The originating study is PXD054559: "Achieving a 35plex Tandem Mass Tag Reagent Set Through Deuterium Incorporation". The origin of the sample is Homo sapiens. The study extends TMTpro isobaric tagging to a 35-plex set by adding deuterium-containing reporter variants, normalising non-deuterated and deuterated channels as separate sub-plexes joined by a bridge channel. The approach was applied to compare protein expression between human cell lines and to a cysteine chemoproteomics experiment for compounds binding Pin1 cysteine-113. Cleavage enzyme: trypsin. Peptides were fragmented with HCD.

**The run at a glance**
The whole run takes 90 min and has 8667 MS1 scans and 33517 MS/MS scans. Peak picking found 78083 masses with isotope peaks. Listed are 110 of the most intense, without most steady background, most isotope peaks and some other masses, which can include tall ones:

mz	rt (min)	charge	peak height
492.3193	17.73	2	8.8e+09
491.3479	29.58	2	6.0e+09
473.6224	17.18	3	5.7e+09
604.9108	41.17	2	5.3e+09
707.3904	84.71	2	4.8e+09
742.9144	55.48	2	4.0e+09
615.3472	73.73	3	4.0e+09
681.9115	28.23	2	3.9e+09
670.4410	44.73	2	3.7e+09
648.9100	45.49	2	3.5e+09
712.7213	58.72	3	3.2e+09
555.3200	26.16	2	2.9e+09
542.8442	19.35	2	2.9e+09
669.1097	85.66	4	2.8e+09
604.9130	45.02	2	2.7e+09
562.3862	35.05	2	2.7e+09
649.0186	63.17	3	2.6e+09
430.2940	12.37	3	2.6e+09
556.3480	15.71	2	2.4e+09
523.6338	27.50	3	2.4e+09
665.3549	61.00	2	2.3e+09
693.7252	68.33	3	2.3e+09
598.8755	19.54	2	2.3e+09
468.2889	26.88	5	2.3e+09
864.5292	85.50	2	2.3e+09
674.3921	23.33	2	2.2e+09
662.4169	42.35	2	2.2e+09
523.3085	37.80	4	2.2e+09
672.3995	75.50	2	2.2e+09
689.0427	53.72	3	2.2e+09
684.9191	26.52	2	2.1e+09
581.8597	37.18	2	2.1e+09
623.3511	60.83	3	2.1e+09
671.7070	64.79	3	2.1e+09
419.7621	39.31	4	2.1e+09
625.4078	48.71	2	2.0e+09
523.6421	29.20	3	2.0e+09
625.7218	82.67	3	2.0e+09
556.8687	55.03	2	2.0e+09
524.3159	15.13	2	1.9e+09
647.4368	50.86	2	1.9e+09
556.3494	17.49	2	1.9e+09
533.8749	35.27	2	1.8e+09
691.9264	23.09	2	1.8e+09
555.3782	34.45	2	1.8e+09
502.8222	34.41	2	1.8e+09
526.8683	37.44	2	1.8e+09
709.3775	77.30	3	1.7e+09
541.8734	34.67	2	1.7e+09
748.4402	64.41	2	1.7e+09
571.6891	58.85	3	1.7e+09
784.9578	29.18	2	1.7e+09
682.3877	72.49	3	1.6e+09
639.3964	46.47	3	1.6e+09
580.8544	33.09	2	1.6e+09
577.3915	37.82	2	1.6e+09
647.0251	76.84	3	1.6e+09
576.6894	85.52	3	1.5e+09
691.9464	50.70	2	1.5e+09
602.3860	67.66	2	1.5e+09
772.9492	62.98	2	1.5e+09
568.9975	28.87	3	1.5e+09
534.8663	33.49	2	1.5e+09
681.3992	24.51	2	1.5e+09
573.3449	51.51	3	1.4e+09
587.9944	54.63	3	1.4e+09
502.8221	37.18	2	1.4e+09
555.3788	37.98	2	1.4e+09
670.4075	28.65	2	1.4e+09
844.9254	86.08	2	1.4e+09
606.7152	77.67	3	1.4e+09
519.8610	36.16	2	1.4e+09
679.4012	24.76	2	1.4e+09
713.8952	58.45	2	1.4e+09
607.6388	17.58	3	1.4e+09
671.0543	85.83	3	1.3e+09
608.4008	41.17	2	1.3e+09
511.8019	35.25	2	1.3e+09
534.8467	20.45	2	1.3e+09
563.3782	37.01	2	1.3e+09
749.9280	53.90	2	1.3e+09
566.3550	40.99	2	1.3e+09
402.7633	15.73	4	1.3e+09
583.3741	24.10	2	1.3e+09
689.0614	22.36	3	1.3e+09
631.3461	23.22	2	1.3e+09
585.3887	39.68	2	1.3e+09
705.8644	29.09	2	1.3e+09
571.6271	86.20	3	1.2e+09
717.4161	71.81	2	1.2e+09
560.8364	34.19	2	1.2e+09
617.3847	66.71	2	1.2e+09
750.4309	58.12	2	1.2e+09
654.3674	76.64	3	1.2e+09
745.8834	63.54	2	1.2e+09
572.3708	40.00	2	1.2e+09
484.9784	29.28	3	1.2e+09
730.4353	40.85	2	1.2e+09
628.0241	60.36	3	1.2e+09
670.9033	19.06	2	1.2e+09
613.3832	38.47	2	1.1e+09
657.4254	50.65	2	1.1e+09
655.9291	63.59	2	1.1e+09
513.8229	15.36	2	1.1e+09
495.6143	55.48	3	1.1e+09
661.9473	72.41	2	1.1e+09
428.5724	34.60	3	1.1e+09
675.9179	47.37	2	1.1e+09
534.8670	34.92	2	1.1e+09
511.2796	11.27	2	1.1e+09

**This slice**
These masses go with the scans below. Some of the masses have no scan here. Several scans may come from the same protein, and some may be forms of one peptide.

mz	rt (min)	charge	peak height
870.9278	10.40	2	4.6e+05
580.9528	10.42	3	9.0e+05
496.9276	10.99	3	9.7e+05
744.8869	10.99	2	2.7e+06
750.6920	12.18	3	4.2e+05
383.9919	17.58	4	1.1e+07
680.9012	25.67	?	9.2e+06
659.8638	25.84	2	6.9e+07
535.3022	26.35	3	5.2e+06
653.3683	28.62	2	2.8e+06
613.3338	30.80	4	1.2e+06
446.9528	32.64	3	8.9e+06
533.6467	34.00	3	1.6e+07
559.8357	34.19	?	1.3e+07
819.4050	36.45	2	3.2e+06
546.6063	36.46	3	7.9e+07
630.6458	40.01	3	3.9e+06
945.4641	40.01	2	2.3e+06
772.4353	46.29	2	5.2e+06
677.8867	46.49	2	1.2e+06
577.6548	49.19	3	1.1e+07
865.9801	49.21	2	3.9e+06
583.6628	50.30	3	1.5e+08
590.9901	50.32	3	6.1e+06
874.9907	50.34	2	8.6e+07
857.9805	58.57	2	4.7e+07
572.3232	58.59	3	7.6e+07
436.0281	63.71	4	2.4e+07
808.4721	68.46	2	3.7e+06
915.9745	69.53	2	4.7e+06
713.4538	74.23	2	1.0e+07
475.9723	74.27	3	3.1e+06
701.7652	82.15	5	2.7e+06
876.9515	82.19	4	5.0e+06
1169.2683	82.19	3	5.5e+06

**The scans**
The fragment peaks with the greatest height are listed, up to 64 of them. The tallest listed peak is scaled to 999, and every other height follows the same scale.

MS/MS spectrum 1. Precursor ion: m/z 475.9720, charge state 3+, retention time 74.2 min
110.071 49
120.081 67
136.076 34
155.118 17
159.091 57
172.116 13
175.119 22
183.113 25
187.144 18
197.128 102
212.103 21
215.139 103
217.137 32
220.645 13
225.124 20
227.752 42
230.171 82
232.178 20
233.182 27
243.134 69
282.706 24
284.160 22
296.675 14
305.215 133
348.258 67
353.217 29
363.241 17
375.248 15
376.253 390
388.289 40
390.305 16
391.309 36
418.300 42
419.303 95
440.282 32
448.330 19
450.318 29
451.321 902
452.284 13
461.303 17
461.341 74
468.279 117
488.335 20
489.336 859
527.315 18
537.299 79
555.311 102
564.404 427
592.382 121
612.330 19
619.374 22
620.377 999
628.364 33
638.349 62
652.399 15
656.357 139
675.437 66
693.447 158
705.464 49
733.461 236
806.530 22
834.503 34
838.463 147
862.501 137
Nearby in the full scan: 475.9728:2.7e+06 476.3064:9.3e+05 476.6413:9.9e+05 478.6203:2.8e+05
Assignment: (tmtpro)-ALMLELK(tmtpro)
Certainty: 0.99
Fragment annotation: 451.321 = y1 | 564.404 = y2 | 282.706 = y2^2 | 693.447 = y3 | 806.530 = y4 | 376.253 = b1 | 489.336 = b2 | 620.377 = b3 | 733.461 = b4 | 862.501 = b5 | 675.437 = y3-H2O | 348.258 = a1 | 461.341 = a2 | 592.382 = a3 | 705.464 = a4 | 834.503 = a5 | 215.139 = LE-CO internal | 225.124 = LE-H2O internal | 243.134 = LE internal | 305.215 = intact tag

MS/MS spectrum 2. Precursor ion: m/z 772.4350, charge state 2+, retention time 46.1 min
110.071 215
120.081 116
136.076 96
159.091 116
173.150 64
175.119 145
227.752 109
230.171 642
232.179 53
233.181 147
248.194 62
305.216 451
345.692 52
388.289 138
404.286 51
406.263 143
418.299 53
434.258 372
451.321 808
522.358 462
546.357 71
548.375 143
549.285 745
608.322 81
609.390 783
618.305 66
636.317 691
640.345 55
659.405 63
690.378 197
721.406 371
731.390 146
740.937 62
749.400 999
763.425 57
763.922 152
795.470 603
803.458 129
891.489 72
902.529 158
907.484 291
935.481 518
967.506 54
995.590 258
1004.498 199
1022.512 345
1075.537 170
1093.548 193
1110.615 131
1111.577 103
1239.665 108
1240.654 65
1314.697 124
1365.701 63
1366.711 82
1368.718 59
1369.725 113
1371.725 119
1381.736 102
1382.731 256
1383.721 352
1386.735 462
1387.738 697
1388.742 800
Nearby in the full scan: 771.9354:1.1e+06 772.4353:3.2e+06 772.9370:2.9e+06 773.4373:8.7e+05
Assignment: (tmtpro)-EDSLWSAK(tmtpro)
Certainty: 0.99
Fragment annotation: 451.321 = y1 | 522.358 = y2 | 609.390 = y3 | 795.470 = y4 | 995.590 = y6 | 1110.615 = y7 | 434.258 = b1 | 549.285 = b2 | 636.317 = b3 | 749.400 = b4 | 935.481 = b5 | 1022.512 = b6 | 1093.548 = b7 | 618.305 = b3-H2O | 731.390 = b4-H2O | 1004.498 = b6-H2O | 1075.537 = b7-H2O | 406.263 = a1 | 608.322 = a3 | 721.406 = a4 | 907.484 = a5 | 763.425 = parent-H2O^2 | 763.922 = parent-NH3^2 | 159.091 = immonium W | 305.216 = intact tag

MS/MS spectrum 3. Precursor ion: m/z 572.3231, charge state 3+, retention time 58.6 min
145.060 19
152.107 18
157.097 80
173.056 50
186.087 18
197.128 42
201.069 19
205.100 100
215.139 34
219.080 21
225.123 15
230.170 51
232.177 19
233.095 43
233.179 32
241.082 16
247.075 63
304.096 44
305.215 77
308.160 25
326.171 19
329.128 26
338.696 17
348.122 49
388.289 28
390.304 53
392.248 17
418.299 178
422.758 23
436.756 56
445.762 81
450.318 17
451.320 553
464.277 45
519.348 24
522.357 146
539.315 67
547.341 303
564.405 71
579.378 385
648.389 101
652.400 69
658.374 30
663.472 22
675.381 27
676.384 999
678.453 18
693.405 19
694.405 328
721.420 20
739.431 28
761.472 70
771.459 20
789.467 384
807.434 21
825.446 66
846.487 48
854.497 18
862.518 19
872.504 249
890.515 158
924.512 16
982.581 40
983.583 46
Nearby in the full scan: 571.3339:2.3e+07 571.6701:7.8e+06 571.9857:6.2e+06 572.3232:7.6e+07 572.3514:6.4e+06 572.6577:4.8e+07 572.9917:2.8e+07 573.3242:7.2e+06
Assignment: (tmtpro)-LEELTMDGAK(tmtpro)
Certainty: 0.99
Fragment annotation: 451.320 = y1 | 522.357 = y2 | 579.378 = y3 | 694.405 = y4 | 825.446 = y5 | 418.299 = b1 | 547.341 = b2 | 676.384 = b3 | 789.467 = b4 | 890.515 = b5 | 807.434 = y5-H2O | 658.374 = b3-H2O | 771.459 = b4-H2O | 872.504 = b5-H2O | 390.304 = a1 | 519.348 = a2 | 648.389 = a3 | 761.472 = a4 | 862.518 = a5 | 145.060 = DG-CO internal | 173.056 = DG internal | 197.128 = LT-H2O internal | 205.100 = TM-CO internal | 215.139 = LT internal | 219.080 = MD-CO internal | 233.095 = TM internal | 247.075 = MD internal | 304.096 = MDG internal | 348.122 = TMD internal | 305.215 = intact tag

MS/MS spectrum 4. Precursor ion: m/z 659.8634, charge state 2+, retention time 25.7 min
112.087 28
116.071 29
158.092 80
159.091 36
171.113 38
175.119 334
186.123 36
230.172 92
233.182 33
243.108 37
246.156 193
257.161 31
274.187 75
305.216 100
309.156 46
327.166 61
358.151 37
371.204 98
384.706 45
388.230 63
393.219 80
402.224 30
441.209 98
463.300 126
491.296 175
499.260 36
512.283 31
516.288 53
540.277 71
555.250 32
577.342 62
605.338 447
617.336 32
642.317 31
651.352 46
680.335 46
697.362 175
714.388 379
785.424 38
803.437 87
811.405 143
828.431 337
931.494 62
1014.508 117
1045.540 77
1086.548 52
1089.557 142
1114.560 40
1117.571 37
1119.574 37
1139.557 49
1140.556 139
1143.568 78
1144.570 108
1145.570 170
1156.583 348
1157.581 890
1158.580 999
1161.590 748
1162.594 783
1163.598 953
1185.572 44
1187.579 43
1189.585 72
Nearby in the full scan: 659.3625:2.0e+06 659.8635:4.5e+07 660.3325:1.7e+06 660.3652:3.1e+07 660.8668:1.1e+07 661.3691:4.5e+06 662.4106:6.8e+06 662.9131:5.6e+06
Assignment: (tmtpro)-WNPTQNVR
Certainty: 0.99
Fragment annotation: 175.119 = y1 | 274.187 = y2 | 388.230 = y3 | 516.288 = y4 | 617.336 = y5 | 714.388 = y6 | 828.431 = y7 | 491.296 = b1 | 605.338 = b2 | 803.437 = b4 | 931.494 = b5 | 1045.540 = b6 | 158.092 = y1-NH3 | 257.161 = y2-NH3 | 371.204 = y3-NH3 | 499.260 = y4-NH3 | 697.362 = y6-NH3 | 811.405 = y7-NH3 | 785.424 = b4-H2O | 463.300 = a1 | 577.342 = a2 | 651.352 = parent-NH3^2 | 309.156 = PTQ-H2O internal | 327.166 = PTQ internal | 441.209 = NPTQ internal | 540.277 = PTQNV internal | 112.087 = immonium R-NH3 | 159.091 = immonium W | 305.216 = intact tag

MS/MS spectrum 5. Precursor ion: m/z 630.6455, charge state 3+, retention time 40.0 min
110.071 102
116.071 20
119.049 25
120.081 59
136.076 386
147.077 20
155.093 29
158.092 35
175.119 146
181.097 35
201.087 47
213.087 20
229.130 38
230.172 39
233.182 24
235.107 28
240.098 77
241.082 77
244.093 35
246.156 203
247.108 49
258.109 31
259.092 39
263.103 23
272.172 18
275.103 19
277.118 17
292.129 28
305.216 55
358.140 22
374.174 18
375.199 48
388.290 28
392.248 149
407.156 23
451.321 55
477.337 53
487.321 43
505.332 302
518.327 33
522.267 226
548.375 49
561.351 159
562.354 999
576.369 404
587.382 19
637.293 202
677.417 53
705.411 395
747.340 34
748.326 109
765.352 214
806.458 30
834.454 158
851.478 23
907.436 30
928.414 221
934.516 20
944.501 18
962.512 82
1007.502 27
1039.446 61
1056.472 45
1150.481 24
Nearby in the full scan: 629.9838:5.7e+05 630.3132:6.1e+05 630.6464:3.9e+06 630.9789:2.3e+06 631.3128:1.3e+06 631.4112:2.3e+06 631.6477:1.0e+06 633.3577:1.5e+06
Assignment: (tmtpro)-SLAEEQYQDFEAR
Certainty: 0.99
Fragment annotation: 175.119 = y1 | 246.156 = y2 | 375.199 = y3 | 522.267 = y4 | 637.293 = y5 | 765.352 = y6 | 928.414 = y7 | 1056.472 = y8 | 392.248 = b1 | 505.332 = b2 | 576.369 = b3 | 705.411 = b4 | 834.454 = b5 | 962.512 = b6 | 158.092 = y1-NH3 | 229.130 = y2-NH3 | 747.340 = y6-H2O | 748.326 = y6-NH3 | 374.174 = y6-H2O^2 | 1039.446 = y8-NH3 | 487.321 = b2-H2O | 944.501 = b6-H2O | 477.337 = a2 | 548.375 = a3 | 677.417 = a4 | 806.458 = a5 | 934.516 = a6 | 201.087 = AE internal | 235.107 = DF-CO internal | 240.098 = EQ-H2O internal | 241.082 = EE-H2O internal | 244.093 = QD internal | 258.109 = EQ internal | 259.092 = EE internal | 263.103 = DF internal | 277.118 = FE internal | 292.129 = QY internal | 407.156 = YQD internal | 120.081 = immonium F | 136.076 = immonium Y | 305.216 = intact tag

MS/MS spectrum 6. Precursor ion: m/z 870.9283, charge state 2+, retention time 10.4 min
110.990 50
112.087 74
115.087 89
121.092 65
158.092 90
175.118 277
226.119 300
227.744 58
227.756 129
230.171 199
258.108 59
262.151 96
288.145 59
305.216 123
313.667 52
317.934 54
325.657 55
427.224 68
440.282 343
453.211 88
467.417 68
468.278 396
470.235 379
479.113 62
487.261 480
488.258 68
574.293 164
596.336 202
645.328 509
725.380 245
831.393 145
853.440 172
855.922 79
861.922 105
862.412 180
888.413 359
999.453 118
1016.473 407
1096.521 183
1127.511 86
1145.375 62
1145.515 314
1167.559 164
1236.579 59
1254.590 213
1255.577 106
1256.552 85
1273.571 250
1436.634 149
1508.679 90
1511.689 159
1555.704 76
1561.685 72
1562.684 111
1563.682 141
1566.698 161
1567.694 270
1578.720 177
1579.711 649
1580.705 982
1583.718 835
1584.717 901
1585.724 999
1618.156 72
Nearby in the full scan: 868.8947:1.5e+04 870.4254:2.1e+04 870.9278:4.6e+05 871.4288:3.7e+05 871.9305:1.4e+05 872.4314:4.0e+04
Assignment: (tmtpro)-YQEQGGEASPQSR
Certainty: 0.99
Fragment annotation: 175.118 = y1 | 262.151 = y2 | 487.261 = y4 | 574.293 = y5 | 645.328 = y6 | 831.393 = y8 | 888.413 = y9 | 1016.473 = y10 | 1145.515 = y11 | 1273.571 = y12 | 468.278 = b1 | 596.336 = b2 | 725.380 = b3 | 853.440 = b4 | 1096.521 = b7 | 1167.559 = b8 | 1254.590 = b9 | 158.092 = y1-NH3 | 470.235 = y4-NH3 | 999.453 = y10-NH3 | 1127.511 = y11-H2O | 1256.552 = y12-NH3 | 1236.579 = b9-H2O | 440.282 = a1 | 861.922 = parent-H2O^2 | 862.412 = parent-NH3^2 | 226.119 = PQ internal | 258.108 = QE internal | 112.087 = immonium R-NH3 | 305.216 = intact tag

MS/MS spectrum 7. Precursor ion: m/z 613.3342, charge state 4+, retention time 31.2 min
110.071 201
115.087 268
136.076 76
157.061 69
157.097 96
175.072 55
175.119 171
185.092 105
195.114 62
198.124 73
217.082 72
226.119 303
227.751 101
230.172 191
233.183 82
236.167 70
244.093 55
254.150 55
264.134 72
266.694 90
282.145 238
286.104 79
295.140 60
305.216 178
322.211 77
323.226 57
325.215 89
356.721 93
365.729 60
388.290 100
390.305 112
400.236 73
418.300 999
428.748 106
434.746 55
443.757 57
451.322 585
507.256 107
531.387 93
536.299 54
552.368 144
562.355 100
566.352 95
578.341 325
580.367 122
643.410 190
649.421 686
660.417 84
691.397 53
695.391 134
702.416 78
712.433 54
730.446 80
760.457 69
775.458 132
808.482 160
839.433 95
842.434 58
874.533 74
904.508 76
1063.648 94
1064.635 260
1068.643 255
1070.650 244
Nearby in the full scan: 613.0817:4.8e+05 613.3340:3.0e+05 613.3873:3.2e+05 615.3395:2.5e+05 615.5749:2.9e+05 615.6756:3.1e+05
Assignment: (tmtpro)-LPQSSSSESSPPSPQPTK(tmtpro) via the M+1 peak
Certainty: 0.99
Fragment annotation: 451.322 = y1 | 552.368 = y2 | 649.421 = y3 | 325.215 = y3^2 | 874.533 = y5 | 578.341 = y8^2 | 418.300 = b1 | 643.410 = b3 | 730.446 = b4 | 904.508 = b6 | 760.457 = y4-NH3 | 712.433 = b4-H2O | 390.305 = a1 | 264.134 = SPP-H2O internal | 282.145 = SPP internal | 507.256 = PPSPQ internal | 305.216 = intact tag

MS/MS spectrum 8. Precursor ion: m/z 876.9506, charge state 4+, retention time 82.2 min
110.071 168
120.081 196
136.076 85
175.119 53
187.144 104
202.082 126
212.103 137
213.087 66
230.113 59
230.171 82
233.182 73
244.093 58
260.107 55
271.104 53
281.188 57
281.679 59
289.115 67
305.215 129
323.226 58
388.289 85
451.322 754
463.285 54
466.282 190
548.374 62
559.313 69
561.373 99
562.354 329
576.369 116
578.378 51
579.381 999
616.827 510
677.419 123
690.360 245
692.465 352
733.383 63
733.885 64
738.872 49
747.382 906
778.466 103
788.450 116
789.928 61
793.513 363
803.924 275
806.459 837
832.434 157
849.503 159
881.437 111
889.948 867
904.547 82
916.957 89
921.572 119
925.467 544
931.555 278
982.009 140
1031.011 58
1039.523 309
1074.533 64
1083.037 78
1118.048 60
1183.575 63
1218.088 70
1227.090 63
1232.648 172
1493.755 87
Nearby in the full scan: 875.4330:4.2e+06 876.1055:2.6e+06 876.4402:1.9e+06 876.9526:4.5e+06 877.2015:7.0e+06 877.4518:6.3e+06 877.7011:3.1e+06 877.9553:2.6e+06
Assignment: (tmtpro)-RLLEDGEDFNLGDALDSSNSMQTIQK(tmtpro)
Certainty: 0.99
Fragment annotation: 451.322 = y1 | 579.381 = y2 | 692.465 = y3 | 793.513 = y4 | 921.572 = y5 | 931.555 = b5 | 466.282 = b5^2 | 559.313 = b7^2 | 1232.648 = b8 | 616.827 = b8^2 | 690.360 = b9^2 | 1493.755 = b10 | 747.382 = b10^2 | 803.924 = b11^2 | 832.434 = b12^2 | 889.948 = b13^2 | 925.467 = b14^2 | 982.009 = b15^2 | 1039.523 = b16^2 | 1083.037 = b17^2 | 1183.575 = b19^2 | 1227.090 = b20^2 | 561.373 = y2-H2O | 562.354 = y2-NH3 | 281.679 = y2-NH3^2 | 904.547 = y5-NH3 | 738.872 = b10-NH3^2 | 881.437 = b13-NH3^2 | 916.957 = b14-NH3^2 | 1031.011 = b16-NH3^2 | 1074.533 = b17-NH3^2 | 1118.048 = b18-NH3^2 | 1218.088 = b20-H2O^2 | 202.082 = SN internal | 212.103 = QT-H2O internal | 230.113 = QT internal | 244.093 = GDA internal | 260.107 = MQ internal | 271.104 = SSN-H2O internal | 289.115 = SSN internal | 120.081 = immonium F | 305.215 = intact tag

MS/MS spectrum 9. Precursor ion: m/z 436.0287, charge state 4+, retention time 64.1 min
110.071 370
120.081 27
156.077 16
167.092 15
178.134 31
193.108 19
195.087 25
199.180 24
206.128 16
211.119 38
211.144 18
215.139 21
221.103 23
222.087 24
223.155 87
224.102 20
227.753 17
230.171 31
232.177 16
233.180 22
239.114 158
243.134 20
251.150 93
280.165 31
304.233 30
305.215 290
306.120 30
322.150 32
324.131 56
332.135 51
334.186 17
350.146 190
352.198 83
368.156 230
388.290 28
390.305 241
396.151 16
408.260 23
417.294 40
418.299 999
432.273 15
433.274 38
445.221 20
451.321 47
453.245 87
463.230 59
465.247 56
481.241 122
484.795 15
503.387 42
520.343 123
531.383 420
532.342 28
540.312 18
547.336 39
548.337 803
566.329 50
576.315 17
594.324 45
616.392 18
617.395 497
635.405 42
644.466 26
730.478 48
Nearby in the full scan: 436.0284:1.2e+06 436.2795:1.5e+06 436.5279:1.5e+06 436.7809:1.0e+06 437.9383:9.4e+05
Assignment: (tmtpro)-LLLETHLPS(-h2o)K(tmtpro)
Certainty: 0.90
Fragment annotation: 451.321 = y1 | 520.343 = y2 | 617.395 = y3 | 730.478 = y4 | 484.795 = y6^2 | 418.299 = b1 | 531.383 = b2 | 644.466 = b3 | 540.312 = y7-H2O^2 | 390.305 = a1 | 503.387 = a2 | 211.119 = TH-CO internal | 211.144 = LP internal | 215.139 = LE-CO internal | 221.103 = TH-H2O internal | 223.155 = HL-CO internal | 239.114 = TH internal | 243.134 = LE internal | 251.150 = HL internal | 280.165 = LPS(-h2o) internal | 334.186 = THL-H2O internal | 350.146 = ETH-H2O internal | 352.198 = THL internal | 368.156 = ETH internal | 481.241 = LETH internal | 110.071 = immonium H | 305.215 = intact tag

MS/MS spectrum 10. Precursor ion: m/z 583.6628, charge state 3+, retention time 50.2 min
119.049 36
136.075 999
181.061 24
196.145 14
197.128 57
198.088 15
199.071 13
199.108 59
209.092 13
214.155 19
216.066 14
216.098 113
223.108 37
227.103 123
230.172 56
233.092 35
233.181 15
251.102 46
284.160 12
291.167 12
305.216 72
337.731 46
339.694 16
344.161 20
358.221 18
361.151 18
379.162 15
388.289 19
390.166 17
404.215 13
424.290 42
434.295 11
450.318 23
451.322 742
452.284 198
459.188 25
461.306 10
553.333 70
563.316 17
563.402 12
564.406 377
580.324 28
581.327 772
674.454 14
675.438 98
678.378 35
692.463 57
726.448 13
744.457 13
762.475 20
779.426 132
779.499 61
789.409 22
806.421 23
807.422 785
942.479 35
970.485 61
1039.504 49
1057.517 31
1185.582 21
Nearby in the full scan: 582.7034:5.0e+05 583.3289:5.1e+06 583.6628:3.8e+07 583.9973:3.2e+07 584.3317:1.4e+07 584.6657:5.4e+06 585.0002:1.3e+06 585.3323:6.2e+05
Assignment: (tmtpro)-FEPEYSQIK(tmtpro)
Certainty: 0.99
Fragment annotation: 451.322 = y1 | 564.406 = y2 | 692.463 = y3 | 779.499 = y4 | 452.284 = b1 | 581.327 = b2 | 678.378 = b3 | 807.422 = b4 | 970.485 = b5 | 1057.517 = b6 | 1185.582 = b7 | 434.295 = y1-NH3 | 674.454 = y3-H2O | 675.438 = y3-NH3 | 762.475 = y4-NH3 | 563.316 = b2-H2O | 789.409 = b4-H2O | 1039.504 = b6-H2O | 424.290 = a1 | 553.333 = a2 | 779.426 = a4 | 198.088 = SQ-H2O internal | 199.108 = EP-CO internal | 209.092 = EP-H2O internal | 216.098 = SQ internal | 223.108 = YS-CO internal | 227.103 = EP internal | 233.092 = YS-H2O internal | 251.102 = YS internal | 361.151 = YSQ-H2O internal | 379.162 = YSQ internal | 390.166 = PEY internal | 136.075 = immonium Y | 305.216 = intact tag

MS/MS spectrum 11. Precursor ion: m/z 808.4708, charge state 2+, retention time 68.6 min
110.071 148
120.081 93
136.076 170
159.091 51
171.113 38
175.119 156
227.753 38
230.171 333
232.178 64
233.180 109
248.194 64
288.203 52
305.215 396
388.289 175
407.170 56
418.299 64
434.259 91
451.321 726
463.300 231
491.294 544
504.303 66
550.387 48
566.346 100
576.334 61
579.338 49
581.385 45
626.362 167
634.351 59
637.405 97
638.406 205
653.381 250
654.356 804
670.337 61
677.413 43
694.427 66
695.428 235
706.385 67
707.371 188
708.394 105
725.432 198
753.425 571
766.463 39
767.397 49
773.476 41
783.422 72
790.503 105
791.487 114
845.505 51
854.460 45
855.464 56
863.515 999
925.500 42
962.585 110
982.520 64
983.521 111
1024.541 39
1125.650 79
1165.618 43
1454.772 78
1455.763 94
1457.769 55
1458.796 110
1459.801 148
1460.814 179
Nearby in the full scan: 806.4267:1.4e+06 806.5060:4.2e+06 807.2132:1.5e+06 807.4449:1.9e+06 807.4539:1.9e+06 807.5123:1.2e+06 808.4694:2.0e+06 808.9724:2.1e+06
Assignment: (tmtpro)-WYVPLSDK(tmtpro)
Certainty: 0.99
Fragment annotation: 451.321 = y1 | 566.346 = y2 | 653.381 = y3 | 766.463 = y4 | 863.515 = y5 | 962.585 = y6 | 1125.650 = y7 | 491.294 = b1 | 654.356 = b2 | 753.425 = b3 | 1165.618 = b7 | 845.505 = y5-H2O | 463.300 = a1 | 626.362 = a2 | 725.432 = a3 | 136.076 = immonium Y | 159.091 = immonium W | 305.215 = intact tag

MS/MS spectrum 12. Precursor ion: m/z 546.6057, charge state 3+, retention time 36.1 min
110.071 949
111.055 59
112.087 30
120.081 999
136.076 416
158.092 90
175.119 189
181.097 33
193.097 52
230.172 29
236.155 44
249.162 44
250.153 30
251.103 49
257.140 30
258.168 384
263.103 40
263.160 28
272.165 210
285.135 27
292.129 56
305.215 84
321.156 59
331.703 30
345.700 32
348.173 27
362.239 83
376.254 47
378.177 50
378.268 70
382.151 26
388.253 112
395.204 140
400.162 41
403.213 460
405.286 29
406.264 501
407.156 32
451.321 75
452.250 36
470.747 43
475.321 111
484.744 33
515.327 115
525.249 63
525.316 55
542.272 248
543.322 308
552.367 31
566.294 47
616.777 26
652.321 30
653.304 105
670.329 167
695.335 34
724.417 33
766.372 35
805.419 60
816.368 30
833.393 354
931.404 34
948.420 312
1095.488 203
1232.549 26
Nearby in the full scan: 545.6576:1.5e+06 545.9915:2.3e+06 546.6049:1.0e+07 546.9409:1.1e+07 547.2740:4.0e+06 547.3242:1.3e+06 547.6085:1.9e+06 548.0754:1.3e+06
Assignment: (tmtpro)-THFDYQFGYR
Certainty: 0.99
Fragment annotation: 175.119 = y1 | 395.204 = y3 | 542.272 = y4 | 670.329 = y5 | 833.393 = y6 | 948.420 = y7 | 1095.488 = y8 | 1232.549 = y9 | 616.777 = y9^2 | 406.264 = b1 | 543.322 = b2 | 272.165 = b2^2 | 345.700 = b3^2 | 805.419 = b4 | 403.213 = b4^2 | 484.744 = b5^2 | 158.092 = y1-NH3 | 321.156 = y2-NH3 | 378.177 = y3-NH3 | 525.249 = y4-NH3 | 653.304 = y5-NH3 | 816.368 = y6-NH3 | 931.404 = y7-NH3 | 525.316 = b2-H2O | 263.160 = b2-H2O^2 | 378.268 = a1 | 515.327 = a2 | 257.140 = HF-CO internal | 263.103 = FD internal | 285.135 = HF internal | 292.129 = YQ internal | 400.162 = HFD internal | 407.156 = DYQ internal | 110.071 = immonium H | 112.087 = immonium R-NH3 | 120.081 = immonium F | 136.076 = immonium Y | 305.215 = intact tag

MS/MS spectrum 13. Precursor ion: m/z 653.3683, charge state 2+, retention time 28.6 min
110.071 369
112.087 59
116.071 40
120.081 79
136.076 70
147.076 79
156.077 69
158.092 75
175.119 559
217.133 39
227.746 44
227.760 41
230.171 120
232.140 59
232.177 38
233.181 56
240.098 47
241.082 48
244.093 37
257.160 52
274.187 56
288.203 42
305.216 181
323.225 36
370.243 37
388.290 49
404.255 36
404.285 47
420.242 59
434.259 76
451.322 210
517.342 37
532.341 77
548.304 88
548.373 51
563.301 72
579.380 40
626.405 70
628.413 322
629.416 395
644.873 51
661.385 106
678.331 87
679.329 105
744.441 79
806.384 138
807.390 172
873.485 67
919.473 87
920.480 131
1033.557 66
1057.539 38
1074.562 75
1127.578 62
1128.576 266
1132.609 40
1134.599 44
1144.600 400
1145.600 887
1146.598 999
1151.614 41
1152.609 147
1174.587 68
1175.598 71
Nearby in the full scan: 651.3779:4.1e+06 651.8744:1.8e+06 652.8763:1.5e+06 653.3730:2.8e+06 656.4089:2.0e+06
Assignment: (tmtpro)-EEDQLLVR
Certainty: 0.99
Fragment annotation: 175.119 = y1 | 274.187 = y2 | 628.413 = y5 | 434.259 = b1 | 563.301 = b2 | 678.331 = b3 | 806.384 = b4 | 919.473 = b5 | 158.092 = y1-NH3 | 257.160 = y2-NH3 | 370.243 = y3-NH3 | 112.087 = immonium R-NH3 | 305.216 = intact tag

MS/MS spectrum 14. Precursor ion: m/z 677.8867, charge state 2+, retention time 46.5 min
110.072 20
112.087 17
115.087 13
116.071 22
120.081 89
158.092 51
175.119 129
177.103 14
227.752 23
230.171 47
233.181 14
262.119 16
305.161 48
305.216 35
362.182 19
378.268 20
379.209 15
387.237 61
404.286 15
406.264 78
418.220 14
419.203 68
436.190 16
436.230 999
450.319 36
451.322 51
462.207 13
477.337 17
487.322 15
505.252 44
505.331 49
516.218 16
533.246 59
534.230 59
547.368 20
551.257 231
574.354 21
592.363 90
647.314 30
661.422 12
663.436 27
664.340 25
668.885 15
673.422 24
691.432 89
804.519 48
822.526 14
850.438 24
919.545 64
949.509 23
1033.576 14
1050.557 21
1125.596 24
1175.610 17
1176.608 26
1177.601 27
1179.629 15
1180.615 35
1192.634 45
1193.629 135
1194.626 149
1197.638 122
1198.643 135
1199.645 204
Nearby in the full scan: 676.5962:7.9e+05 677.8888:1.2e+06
Assignment: (tmtpro)-TVSVLN(deam)GGFR
Certainty: 0.99
Fragment annotation: 175.119 = y1 | 379.209 = y3 | 436.230 = y4 | 551.257 = y5 | 664.340 = y6 | 850.438 = y8 | 949.509 = y9 | 406.264 = b1 | 505.331 = b2 | 592.363 = b3 | 691.432 = b4 | 804.519 = b5 | 919.545 = b6 | 1033.576 = b8 | 158.092 = y1-NH3 | 305.161 = y2-NH3 | 362.182 = y3-NH3 | 418.220 = y4-H2O | 419.203 = y4-NH3 | 534.230 = y5-NH3 | 647.314 = y6-NH3 | 487.322 = b2-H2O | 574.354 = b3-H2O | 673.422 = b4-H2O | 378.268 = a1 | 477.337 = a2 | 663.436 = a4 | 668.885 = parent-H2O^2 | 262.119 = GGF internal | 112.087 = immonium R-NH3 | 120.081 = immonium F | 305.216 = intact tag

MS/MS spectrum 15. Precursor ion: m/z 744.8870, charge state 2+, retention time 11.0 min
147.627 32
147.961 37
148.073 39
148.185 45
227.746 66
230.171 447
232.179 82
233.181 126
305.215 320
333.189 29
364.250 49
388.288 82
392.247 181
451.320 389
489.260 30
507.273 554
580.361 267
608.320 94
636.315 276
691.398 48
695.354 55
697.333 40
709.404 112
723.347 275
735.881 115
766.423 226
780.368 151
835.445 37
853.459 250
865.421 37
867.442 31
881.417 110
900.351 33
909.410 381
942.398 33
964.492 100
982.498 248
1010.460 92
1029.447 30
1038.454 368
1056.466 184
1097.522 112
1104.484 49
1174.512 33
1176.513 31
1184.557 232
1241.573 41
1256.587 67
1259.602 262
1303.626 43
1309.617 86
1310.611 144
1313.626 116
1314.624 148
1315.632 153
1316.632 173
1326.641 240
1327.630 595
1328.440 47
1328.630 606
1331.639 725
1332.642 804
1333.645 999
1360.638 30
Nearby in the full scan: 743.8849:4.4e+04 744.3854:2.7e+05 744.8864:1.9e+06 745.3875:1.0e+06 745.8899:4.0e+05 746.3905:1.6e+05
Assignment: (tmtpro)-SDESGEEK(tmtpro)
Certainty: 0.99
Fragment annotation: 451.320 = y1 | 580.361 = y2 | 709.404 = y3 | 766.423 = y4 | 853.459 = y5 | 982.498 = y6 | 1097.522 = y7 | 392.247 = b1 | 507.273 = b2 | 636.315 = b3 | 723.347 = b4 | 780.368 = b5 | 909.410 = b6 | 1038.454 = b7 | 691.398 = y3-H2O | 835.445 = y5-H2O | 964.492 = y6-H2O | 489.260 = b2-H2O | 364.250 = a1 | 608.320 = a3 | 695.354 = a4 | 881.417 = a6 | 1010.460 = a7 | 735.881 = parent-H2O^2 | 305.215 = intact tag

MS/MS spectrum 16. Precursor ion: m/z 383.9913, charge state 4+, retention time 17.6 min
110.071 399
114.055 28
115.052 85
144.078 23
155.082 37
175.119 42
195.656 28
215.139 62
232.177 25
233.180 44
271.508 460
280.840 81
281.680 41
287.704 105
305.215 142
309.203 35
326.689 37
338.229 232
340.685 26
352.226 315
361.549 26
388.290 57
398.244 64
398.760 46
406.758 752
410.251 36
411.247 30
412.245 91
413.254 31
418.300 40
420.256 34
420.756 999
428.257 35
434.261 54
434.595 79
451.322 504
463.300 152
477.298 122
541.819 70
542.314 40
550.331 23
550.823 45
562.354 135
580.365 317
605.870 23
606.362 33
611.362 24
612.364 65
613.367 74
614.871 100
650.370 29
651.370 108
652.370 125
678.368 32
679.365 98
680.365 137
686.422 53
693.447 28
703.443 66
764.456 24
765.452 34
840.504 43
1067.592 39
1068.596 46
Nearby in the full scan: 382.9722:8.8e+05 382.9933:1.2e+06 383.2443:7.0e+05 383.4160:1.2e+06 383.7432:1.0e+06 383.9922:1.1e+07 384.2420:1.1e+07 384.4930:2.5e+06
Assignment: (tmtpro)-IREHLEK(tmtpro)
Certainty: 0.60
Lower-ranked matches: (tmtpro)-LREHIEK(tmtpro) 0.35
Fragment annotation (best match): 451.322 = y1 | 580.365 = y2 | 693.447 = y3 | 418.300 = b1 | 287.704 = b2^2 | 703.443 = b3 | 352.226 = b3^2 | 840.504 = b4 | 420.756 = b4^2 | 280.840 = b4^3 | 477.298 = b5^2 | 541.819 = b6^2 | 361.549 = b6^3 | 562.354 = y2-H2O | 281.680 = y2-H2O^2 | 686.422 = b3-NH3 | 412.245 = b4-NH3^2 | 110.071 = immonium H | 305.215 = intact tag

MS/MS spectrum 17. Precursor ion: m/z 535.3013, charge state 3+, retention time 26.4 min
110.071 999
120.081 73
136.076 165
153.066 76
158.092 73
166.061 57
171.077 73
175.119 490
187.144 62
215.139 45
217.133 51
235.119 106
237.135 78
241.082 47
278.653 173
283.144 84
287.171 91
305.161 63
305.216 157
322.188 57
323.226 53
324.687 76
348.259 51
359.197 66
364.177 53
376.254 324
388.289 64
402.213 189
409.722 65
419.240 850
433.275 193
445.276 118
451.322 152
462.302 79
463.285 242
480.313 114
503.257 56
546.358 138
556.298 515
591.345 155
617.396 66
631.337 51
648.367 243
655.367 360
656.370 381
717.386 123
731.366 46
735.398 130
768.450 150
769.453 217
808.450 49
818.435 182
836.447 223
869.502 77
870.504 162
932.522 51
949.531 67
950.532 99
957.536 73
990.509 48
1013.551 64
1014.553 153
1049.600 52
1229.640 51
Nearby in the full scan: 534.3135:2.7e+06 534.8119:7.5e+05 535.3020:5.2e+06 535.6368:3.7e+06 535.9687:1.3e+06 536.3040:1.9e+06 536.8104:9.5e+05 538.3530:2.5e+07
Assignment: (tmtpro)-ASQGSTLVHPFR
Certainty: 0.99
Fragment annotation: 175.119 = y1 | 322.188 = y2 | 419.240 = y3 | 556.298 = y4 | 278.653 = y4^2 | 655.367 = y5 | 768.450 = y6 | 869.502 = y7 | 1013.551 = y9 | 376.254 = b1 | 463.285 = b2 | 591.345 = b3 | 648.367 = b4 | 735.398 = b5 | 836.447 = b6 | 949.531 = b7 | 158.092 = y1-NH3 | 305.161 = y2-NH3 | 402.213 = y3-NH3 | 445.276 = b2-H2O | 631.337 = b4-NH3 | 717.386 = b5-H2O | 818.435 = b6-H2O | 348.259 = a1 | 808.450 = a6 | 187.144 = TL-CO internal | 215.139 = TL internal | 235.119 = HP internal | 237.135 = VH internal | 110.071 = immonium H | 120.081 = immonium F | 305.216 = intact tag

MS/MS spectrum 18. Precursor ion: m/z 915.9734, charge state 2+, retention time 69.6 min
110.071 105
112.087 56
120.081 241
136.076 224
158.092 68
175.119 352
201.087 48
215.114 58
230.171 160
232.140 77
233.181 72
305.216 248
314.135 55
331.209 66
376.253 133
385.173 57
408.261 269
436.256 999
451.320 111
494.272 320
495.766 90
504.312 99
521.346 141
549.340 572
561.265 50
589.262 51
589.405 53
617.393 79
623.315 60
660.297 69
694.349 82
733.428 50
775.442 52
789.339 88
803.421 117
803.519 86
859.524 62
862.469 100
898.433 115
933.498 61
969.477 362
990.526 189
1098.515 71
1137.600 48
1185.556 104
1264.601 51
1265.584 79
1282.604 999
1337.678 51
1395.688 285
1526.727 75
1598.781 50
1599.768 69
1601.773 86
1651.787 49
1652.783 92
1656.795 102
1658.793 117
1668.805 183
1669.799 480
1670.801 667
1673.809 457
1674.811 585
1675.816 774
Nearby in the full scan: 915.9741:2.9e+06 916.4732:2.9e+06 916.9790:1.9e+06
Assignment: (tmtpro)-MLPSEAGFAEYVGR
Certainty: 0.99
Fragment annotation: 175.119 = y1 | 232.140 = y2 | 331.209 = y3 | 494.272 = y4 | 623.315 = y5 | 694.349 = y6 | 898.433 = y8 | 969.477 = y9 | 1098.515 = y10 | 1185.556 = y11 | 1282.604 = y12 | 1395.688 = y13 | 436.256 = b1 | 549.340 = b2 | 733.428 = b4 | 862.469 = b5 | 933.498 = b6 | 990.526 = b7 | 1137.600 = b8 | 1337.678 = b10 | 158.092 = y1-NH3 | 215.114 = y2-NH3 | 1264.601 = y12-H2O | 1265.584 = y12-NH3 | 408.261 = a1 | 521.346 = a2 | 201.087 = EA internal | 314.135 = PSE internal | 385.173 = PSEA internal | 589.262 = PSEAGF internal | 112.087 = immonium R-NH3 | 120.081 = immonium F | 136.076 = immonium Y | 305.216 = intact tag

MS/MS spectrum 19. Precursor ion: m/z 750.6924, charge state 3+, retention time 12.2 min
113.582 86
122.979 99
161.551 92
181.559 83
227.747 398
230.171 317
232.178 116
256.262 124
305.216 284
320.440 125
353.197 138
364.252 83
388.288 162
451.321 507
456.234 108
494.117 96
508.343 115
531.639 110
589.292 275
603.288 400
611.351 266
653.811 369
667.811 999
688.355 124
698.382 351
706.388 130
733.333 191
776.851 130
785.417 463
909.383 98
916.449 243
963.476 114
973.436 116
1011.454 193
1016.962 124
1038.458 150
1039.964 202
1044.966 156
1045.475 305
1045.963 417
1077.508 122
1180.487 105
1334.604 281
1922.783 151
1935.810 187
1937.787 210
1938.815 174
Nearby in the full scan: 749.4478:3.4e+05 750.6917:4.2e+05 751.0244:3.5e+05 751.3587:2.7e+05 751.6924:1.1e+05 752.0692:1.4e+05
Assignment: (tmtpro)-ERDEENQEMSSC(cam)K(tmtpro)
Certainty: 0.99
Fragment annotation: 451.321 = y1 | 611.351 = y2 | 698.382 = y3 | 785.417 = y4 | 916.449 = y5 | 353.197 = b3^2 | 963.476 = b5 | 1077.508 = b6 | 603.288 = b7^2 | 1334.604 = b8 | 667.811 = b8^2 | 733.333 = b9^2 | 776.851 = b10^2 | 688.355 = b3-NH3 | 305.216 = intact tag

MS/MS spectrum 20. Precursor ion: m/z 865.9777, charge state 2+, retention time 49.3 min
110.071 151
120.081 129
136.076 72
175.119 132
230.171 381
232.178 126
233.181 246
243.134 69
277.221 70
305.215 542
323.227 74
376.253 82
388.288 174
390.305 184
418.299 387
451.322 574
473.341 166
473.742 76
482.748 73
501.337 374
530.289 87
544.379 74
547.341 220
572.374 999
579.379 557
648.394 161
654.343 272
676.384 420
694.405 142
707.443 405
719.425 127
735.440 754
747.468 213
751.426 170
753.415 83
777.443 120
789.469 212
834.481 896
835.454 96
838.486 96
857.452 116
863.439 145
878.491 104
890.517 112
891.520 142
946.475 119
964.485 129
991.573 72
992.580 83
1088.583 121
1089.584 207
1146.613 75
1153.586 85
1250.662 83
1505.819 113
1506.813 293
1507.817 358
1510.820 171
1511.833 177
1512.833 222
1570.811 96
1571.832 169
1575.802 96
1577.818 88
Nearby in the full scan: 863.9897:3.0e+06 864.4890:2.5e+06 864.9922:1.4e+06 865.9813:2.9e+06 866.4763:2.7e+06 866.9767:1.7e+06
Against scan 3, the neutral mass is about 15.99 Da heavier. Shared peaks include that scan's b1, b2, b3, b4, b5, y1, y3 and y4.
Assignment: (tmtpro)-LEELTM(ox)DGAK(tmtpro)
Certainty: 0.99
Fragment annotation: 451.322 = y1 | 579.379 = y3 | 694.405 = y4 | 418.299 = b1 | 547.341 = b2 | 676.384 = b3 | 789.469 = b4 | 890.517 = b5 | 777.443 = y5-CH4SO | 878.491 = y6-CH4SO | 991.573 = y7-CH4SO | 1088.583 = b7-CH4SO | 390.305 = a1 | 648.394 = a3 | 305.215 = intact tag | 992.580 = y7-CH4SO iso1

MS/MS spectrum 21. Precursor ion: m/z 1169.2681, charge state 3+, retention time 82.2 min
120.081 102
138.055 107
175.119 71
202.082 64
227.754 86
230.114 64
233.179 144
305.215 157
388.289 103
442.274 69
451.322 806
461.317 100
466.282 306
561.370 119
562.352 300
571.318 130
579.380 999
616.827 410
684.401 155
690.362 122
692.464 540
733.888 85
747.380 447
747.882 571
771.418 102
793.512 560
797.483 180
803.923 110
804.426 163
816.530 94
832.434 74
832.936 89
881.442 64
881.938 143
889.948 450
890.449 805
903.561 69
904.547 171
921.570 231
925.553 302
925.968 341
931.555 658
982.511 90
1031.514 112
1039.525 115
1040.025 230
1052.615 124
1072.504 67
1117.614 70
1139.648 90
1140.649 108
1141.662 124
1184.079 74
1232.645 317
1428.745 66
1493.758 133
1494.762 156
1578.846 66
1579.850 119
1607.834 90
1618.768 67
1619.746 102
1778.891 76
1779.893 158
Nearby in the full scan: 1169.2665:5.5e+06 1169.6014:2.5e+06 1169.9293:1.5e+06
Compared with scan 8, the neutral mass is about 1.01 Da heavier. Recurring here: that scan's b8, b8^2, b9^2, y1, y2, y3, y4 and y5. Shifted by that mass, divided by the ion's charge: that scan's b10 to 1494.762, b10^2 to 747.882, b11^2 to 804.426, b12^2 to 832.936, b13^2 to 890.449.
Assignment: (tmtpro)-RLLEDGEDFN(deam)LGDALDSSNSMQTIQK(tmtpro)
Certainty: 0.70
Lower-ranked matches: (tmtpro)-RLLEDGEDFNLGDALDSSNSMQTIQK(tmtpro) via the M+1 peak 0.10; (tmtpro)-RLLEDGEDFNLGDALDSSN(deam)SMQTIQK(tmtpro) 0.05; none of these 0.15
Fragment annotation (best match): 451.322 = y1 | 579.380 = y2 | 692.464 = y3 | 793.512 = y4 | 921.570 = y5 | 1052.615 = y6 | 1139.648 = y7 | 461.317 = b1 | 816.530 = b4 | 931.555 = b5 | 466.282 = b5^2 | 1117.614 = b7 | 1232.645 = b8 | 616.827 = b8^2 | 690.362 = b9^2 | 1494.762 = b10 | 747.882 = b10^2 | 1607.834 = b11 | 804.426 = b11^2 | 832.936 = b12^2 | 1779.893 = b13 | 890.449 = b13^2 | 925.968 = b14^2 | 982.511 = b15^2 | 1040.025 = b16^2 | 1184.079 = b19^2 | 561.370 = y2-H2O | 562.352 = y2-NH3 | 903.561 = y5-H2O | 904.547 = y5-NH3 | 881.442 = b13-H2O^2 | 881.938 = b13-NH3^2 | 1031.514 = b16-NH3^2 | 202.082 = SN internal | 230.114 = QT internal | 120.081 = immonium F | 305.215 = intact tag | 1140.649 = y7 iso1 | 1141.662 = y7 iso2

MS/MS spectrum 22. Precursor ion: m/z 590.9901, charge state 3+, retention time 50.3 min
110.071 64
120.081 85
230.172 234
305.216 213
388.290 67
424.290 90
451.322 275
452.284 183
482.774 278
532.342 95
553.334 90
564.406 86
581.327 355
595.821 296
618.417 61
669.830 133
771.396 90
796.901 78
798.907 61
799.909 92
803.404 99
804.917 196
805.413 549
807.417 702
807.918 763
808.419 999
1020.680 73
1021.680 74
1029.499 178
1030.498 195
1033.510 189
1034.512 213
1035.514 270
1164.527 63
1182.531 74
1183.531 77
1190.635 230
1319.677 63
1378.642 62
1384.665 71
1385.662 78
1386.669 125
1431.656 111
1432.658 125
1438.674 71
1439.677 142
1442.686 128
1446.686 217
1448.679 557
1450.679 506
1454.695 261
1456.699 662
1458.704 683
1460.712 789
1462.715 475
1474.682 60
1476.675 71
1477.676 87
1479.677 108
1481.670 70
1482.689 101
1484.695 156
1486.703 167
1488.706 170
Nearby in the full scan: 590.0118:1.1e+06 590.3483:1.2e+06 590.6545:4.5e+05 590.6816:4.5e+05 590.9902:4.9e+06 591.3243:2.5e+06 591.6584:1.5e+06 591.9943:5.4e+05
Assignment: no reliable match

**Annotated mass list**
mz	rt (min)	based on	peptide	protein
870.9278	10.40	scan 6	(tmtpro)-YQEQGGEASPQSR	DBNL (or a close relative)
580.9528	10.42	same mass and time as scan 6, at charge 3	(tmtpro)-YQEQGGEASPQSR	DBNL (or a close relative)
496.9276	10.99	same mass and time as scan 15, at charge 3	(tmtpro)-SDESGEEK(tmtpro)	LARP1
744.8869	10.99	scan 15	(tmtpro)-SDESGEEK(tmtpro)	LARP1
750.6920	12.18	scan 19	(tmtpro)-ERDEENQEMSSC(cam)K(tmtpro)	NBN
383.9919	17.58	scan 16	(tmtpro)-IREHLEK(tmtpro) (I or L uncertain)	KRT18 (or a close relative)
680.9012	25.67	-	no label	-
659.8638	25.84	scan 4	(tmtpro)-WNPTQNVR	UBE2R2 (or a close relative)
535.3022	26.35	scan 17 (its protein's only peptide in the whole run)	(tmtpro)-ASQGSTLVHPFR	NOP14 (rests on one peptide)
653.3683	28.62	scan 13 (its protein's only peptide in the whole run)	(tmtpro)-EEDQLLVR	GPAT2 (rests on one peptide)
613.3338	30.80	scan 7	(tmtpro)-LPQSSSSESSPPSPQPTK(tmtpro) via the M+1 peak	SRRM2
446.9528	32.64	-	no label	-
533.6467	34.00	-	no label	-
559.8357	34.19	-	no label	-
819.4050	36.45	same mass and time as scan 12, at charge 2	(tmtpro)-THFDYQFGYR	LARP1
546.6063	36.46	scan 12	(tmtpro)-THFDYQFGYR	LARP1
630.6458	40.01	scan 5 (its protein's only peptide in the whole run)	(tmtpro)-SLAEEQYQDFEAR	ATP9A (rests on one peptide)
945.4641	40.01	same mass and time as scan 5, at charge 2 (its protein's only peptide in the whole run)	(tmtpro)-SLAEEQYQDFEAR	ATP9A (rests on one peptide)
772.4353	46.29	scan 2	(tmtpro)-EDSLWSAK(tmtpro)	NBN
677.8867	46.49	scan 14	(tmtpro)-TVSVLN(deam)GGFR	TST
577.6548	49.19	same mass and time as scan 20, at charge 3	(tmtpro)-LEELTM(ox)DGAK(tmtpro)	NOP56
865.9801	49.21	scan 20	(tmtpro)-LEELTM(ox)DGAK(tmtpro)	NOP56
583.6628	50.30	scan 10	(tmtpro)-FEPEYSQIK(tmtpro)	LARP1
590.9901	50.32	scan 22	no label	-
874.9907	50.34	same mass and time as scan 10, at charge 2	(tmtpro)-FEPEYSQIK(tmtpro)	LARP1
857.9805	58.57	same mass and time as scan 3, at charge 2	(tmtpro)-LEELTMDGAK(tmtpro)	NOP56
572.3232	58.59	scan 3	(tmtpro)-LEELTMDGAK(tmtpro)	NOP56
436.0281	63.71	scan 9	(tmtpro)-LLLETHLPS(-h2o)K(tmtpro)	NOP56
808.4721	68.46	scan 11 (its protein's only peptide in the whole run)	(tmtpro)-WYVPLSDK(tmtpro)	AP1S2 (rests on one peptide)
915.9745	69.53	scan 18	(tmtpro)-MLPSEAGFAEYVGR	TST
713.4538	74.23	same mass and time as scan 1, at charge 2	(tmtpro)-ALMLELK(tmtpro)	UBE2R2
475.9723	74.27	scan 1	(tmtpro)-ALMLELK(tmtpro)	UBE2R2
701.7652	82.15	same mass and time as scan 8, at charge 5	(tmtpro)-RLLEDGEDFNLGDALDSSNSMQTIQK(tmtpro)	KRT18 (or a close relative)
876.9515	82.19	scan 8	(tmtpro)-RLLEDGEDFNLGDALDSSNSMQTIQK(tmtpro)	KRT18 (or a close relative)
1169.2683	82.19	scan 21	(tmtpro)-RLLEDGEDFN(deam)LGDALDSSNSMQTIQK(tmtpro) (modification uncertain)	KRT18 (or a close relative)

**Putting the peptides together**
- Scans 1 and 4: 2 peptides of Ubiquitin-conjugating enzyme E2 R2 (UBE2R2, Q712K3). These scans cover residues 12-18 and 114-121 of its 238 residues. 1 of the peptides could also come from a close relative.
- Scans 2 and 19: 2 peptides of Nibrin (NBN, O60934). These scans cover residues 467-479 and 628-635 of its 754 residues.
- Scans 3, 9 and 20: 2 peptides of Nucleolar protein 56 (NOP56, O00567). These scans cover residues 78-87 and 231-240 of its 594 residues.
- Scans 8, 16 and 21: 2 peptides of Keratin, type I cytoskeletal 18 (KRT18, P05783). These scans cover residues 112-118 and 382-407 of its 430 residues. 1 of the peptides could also come from a close relative.
- Scans 10, 12 and 15: 3 peptides of La-related protein 1 (LARP1, Q6PKG0). These scans cover residues 225-232, 357-366 and 695-703 of its 1096 residues.
- Scans 14 and 18: 2 peptides of Thiosulfate sulfurtransferase (TST, Q16762). These scans cover residues 74-87 and 123-132 of its 297 residues.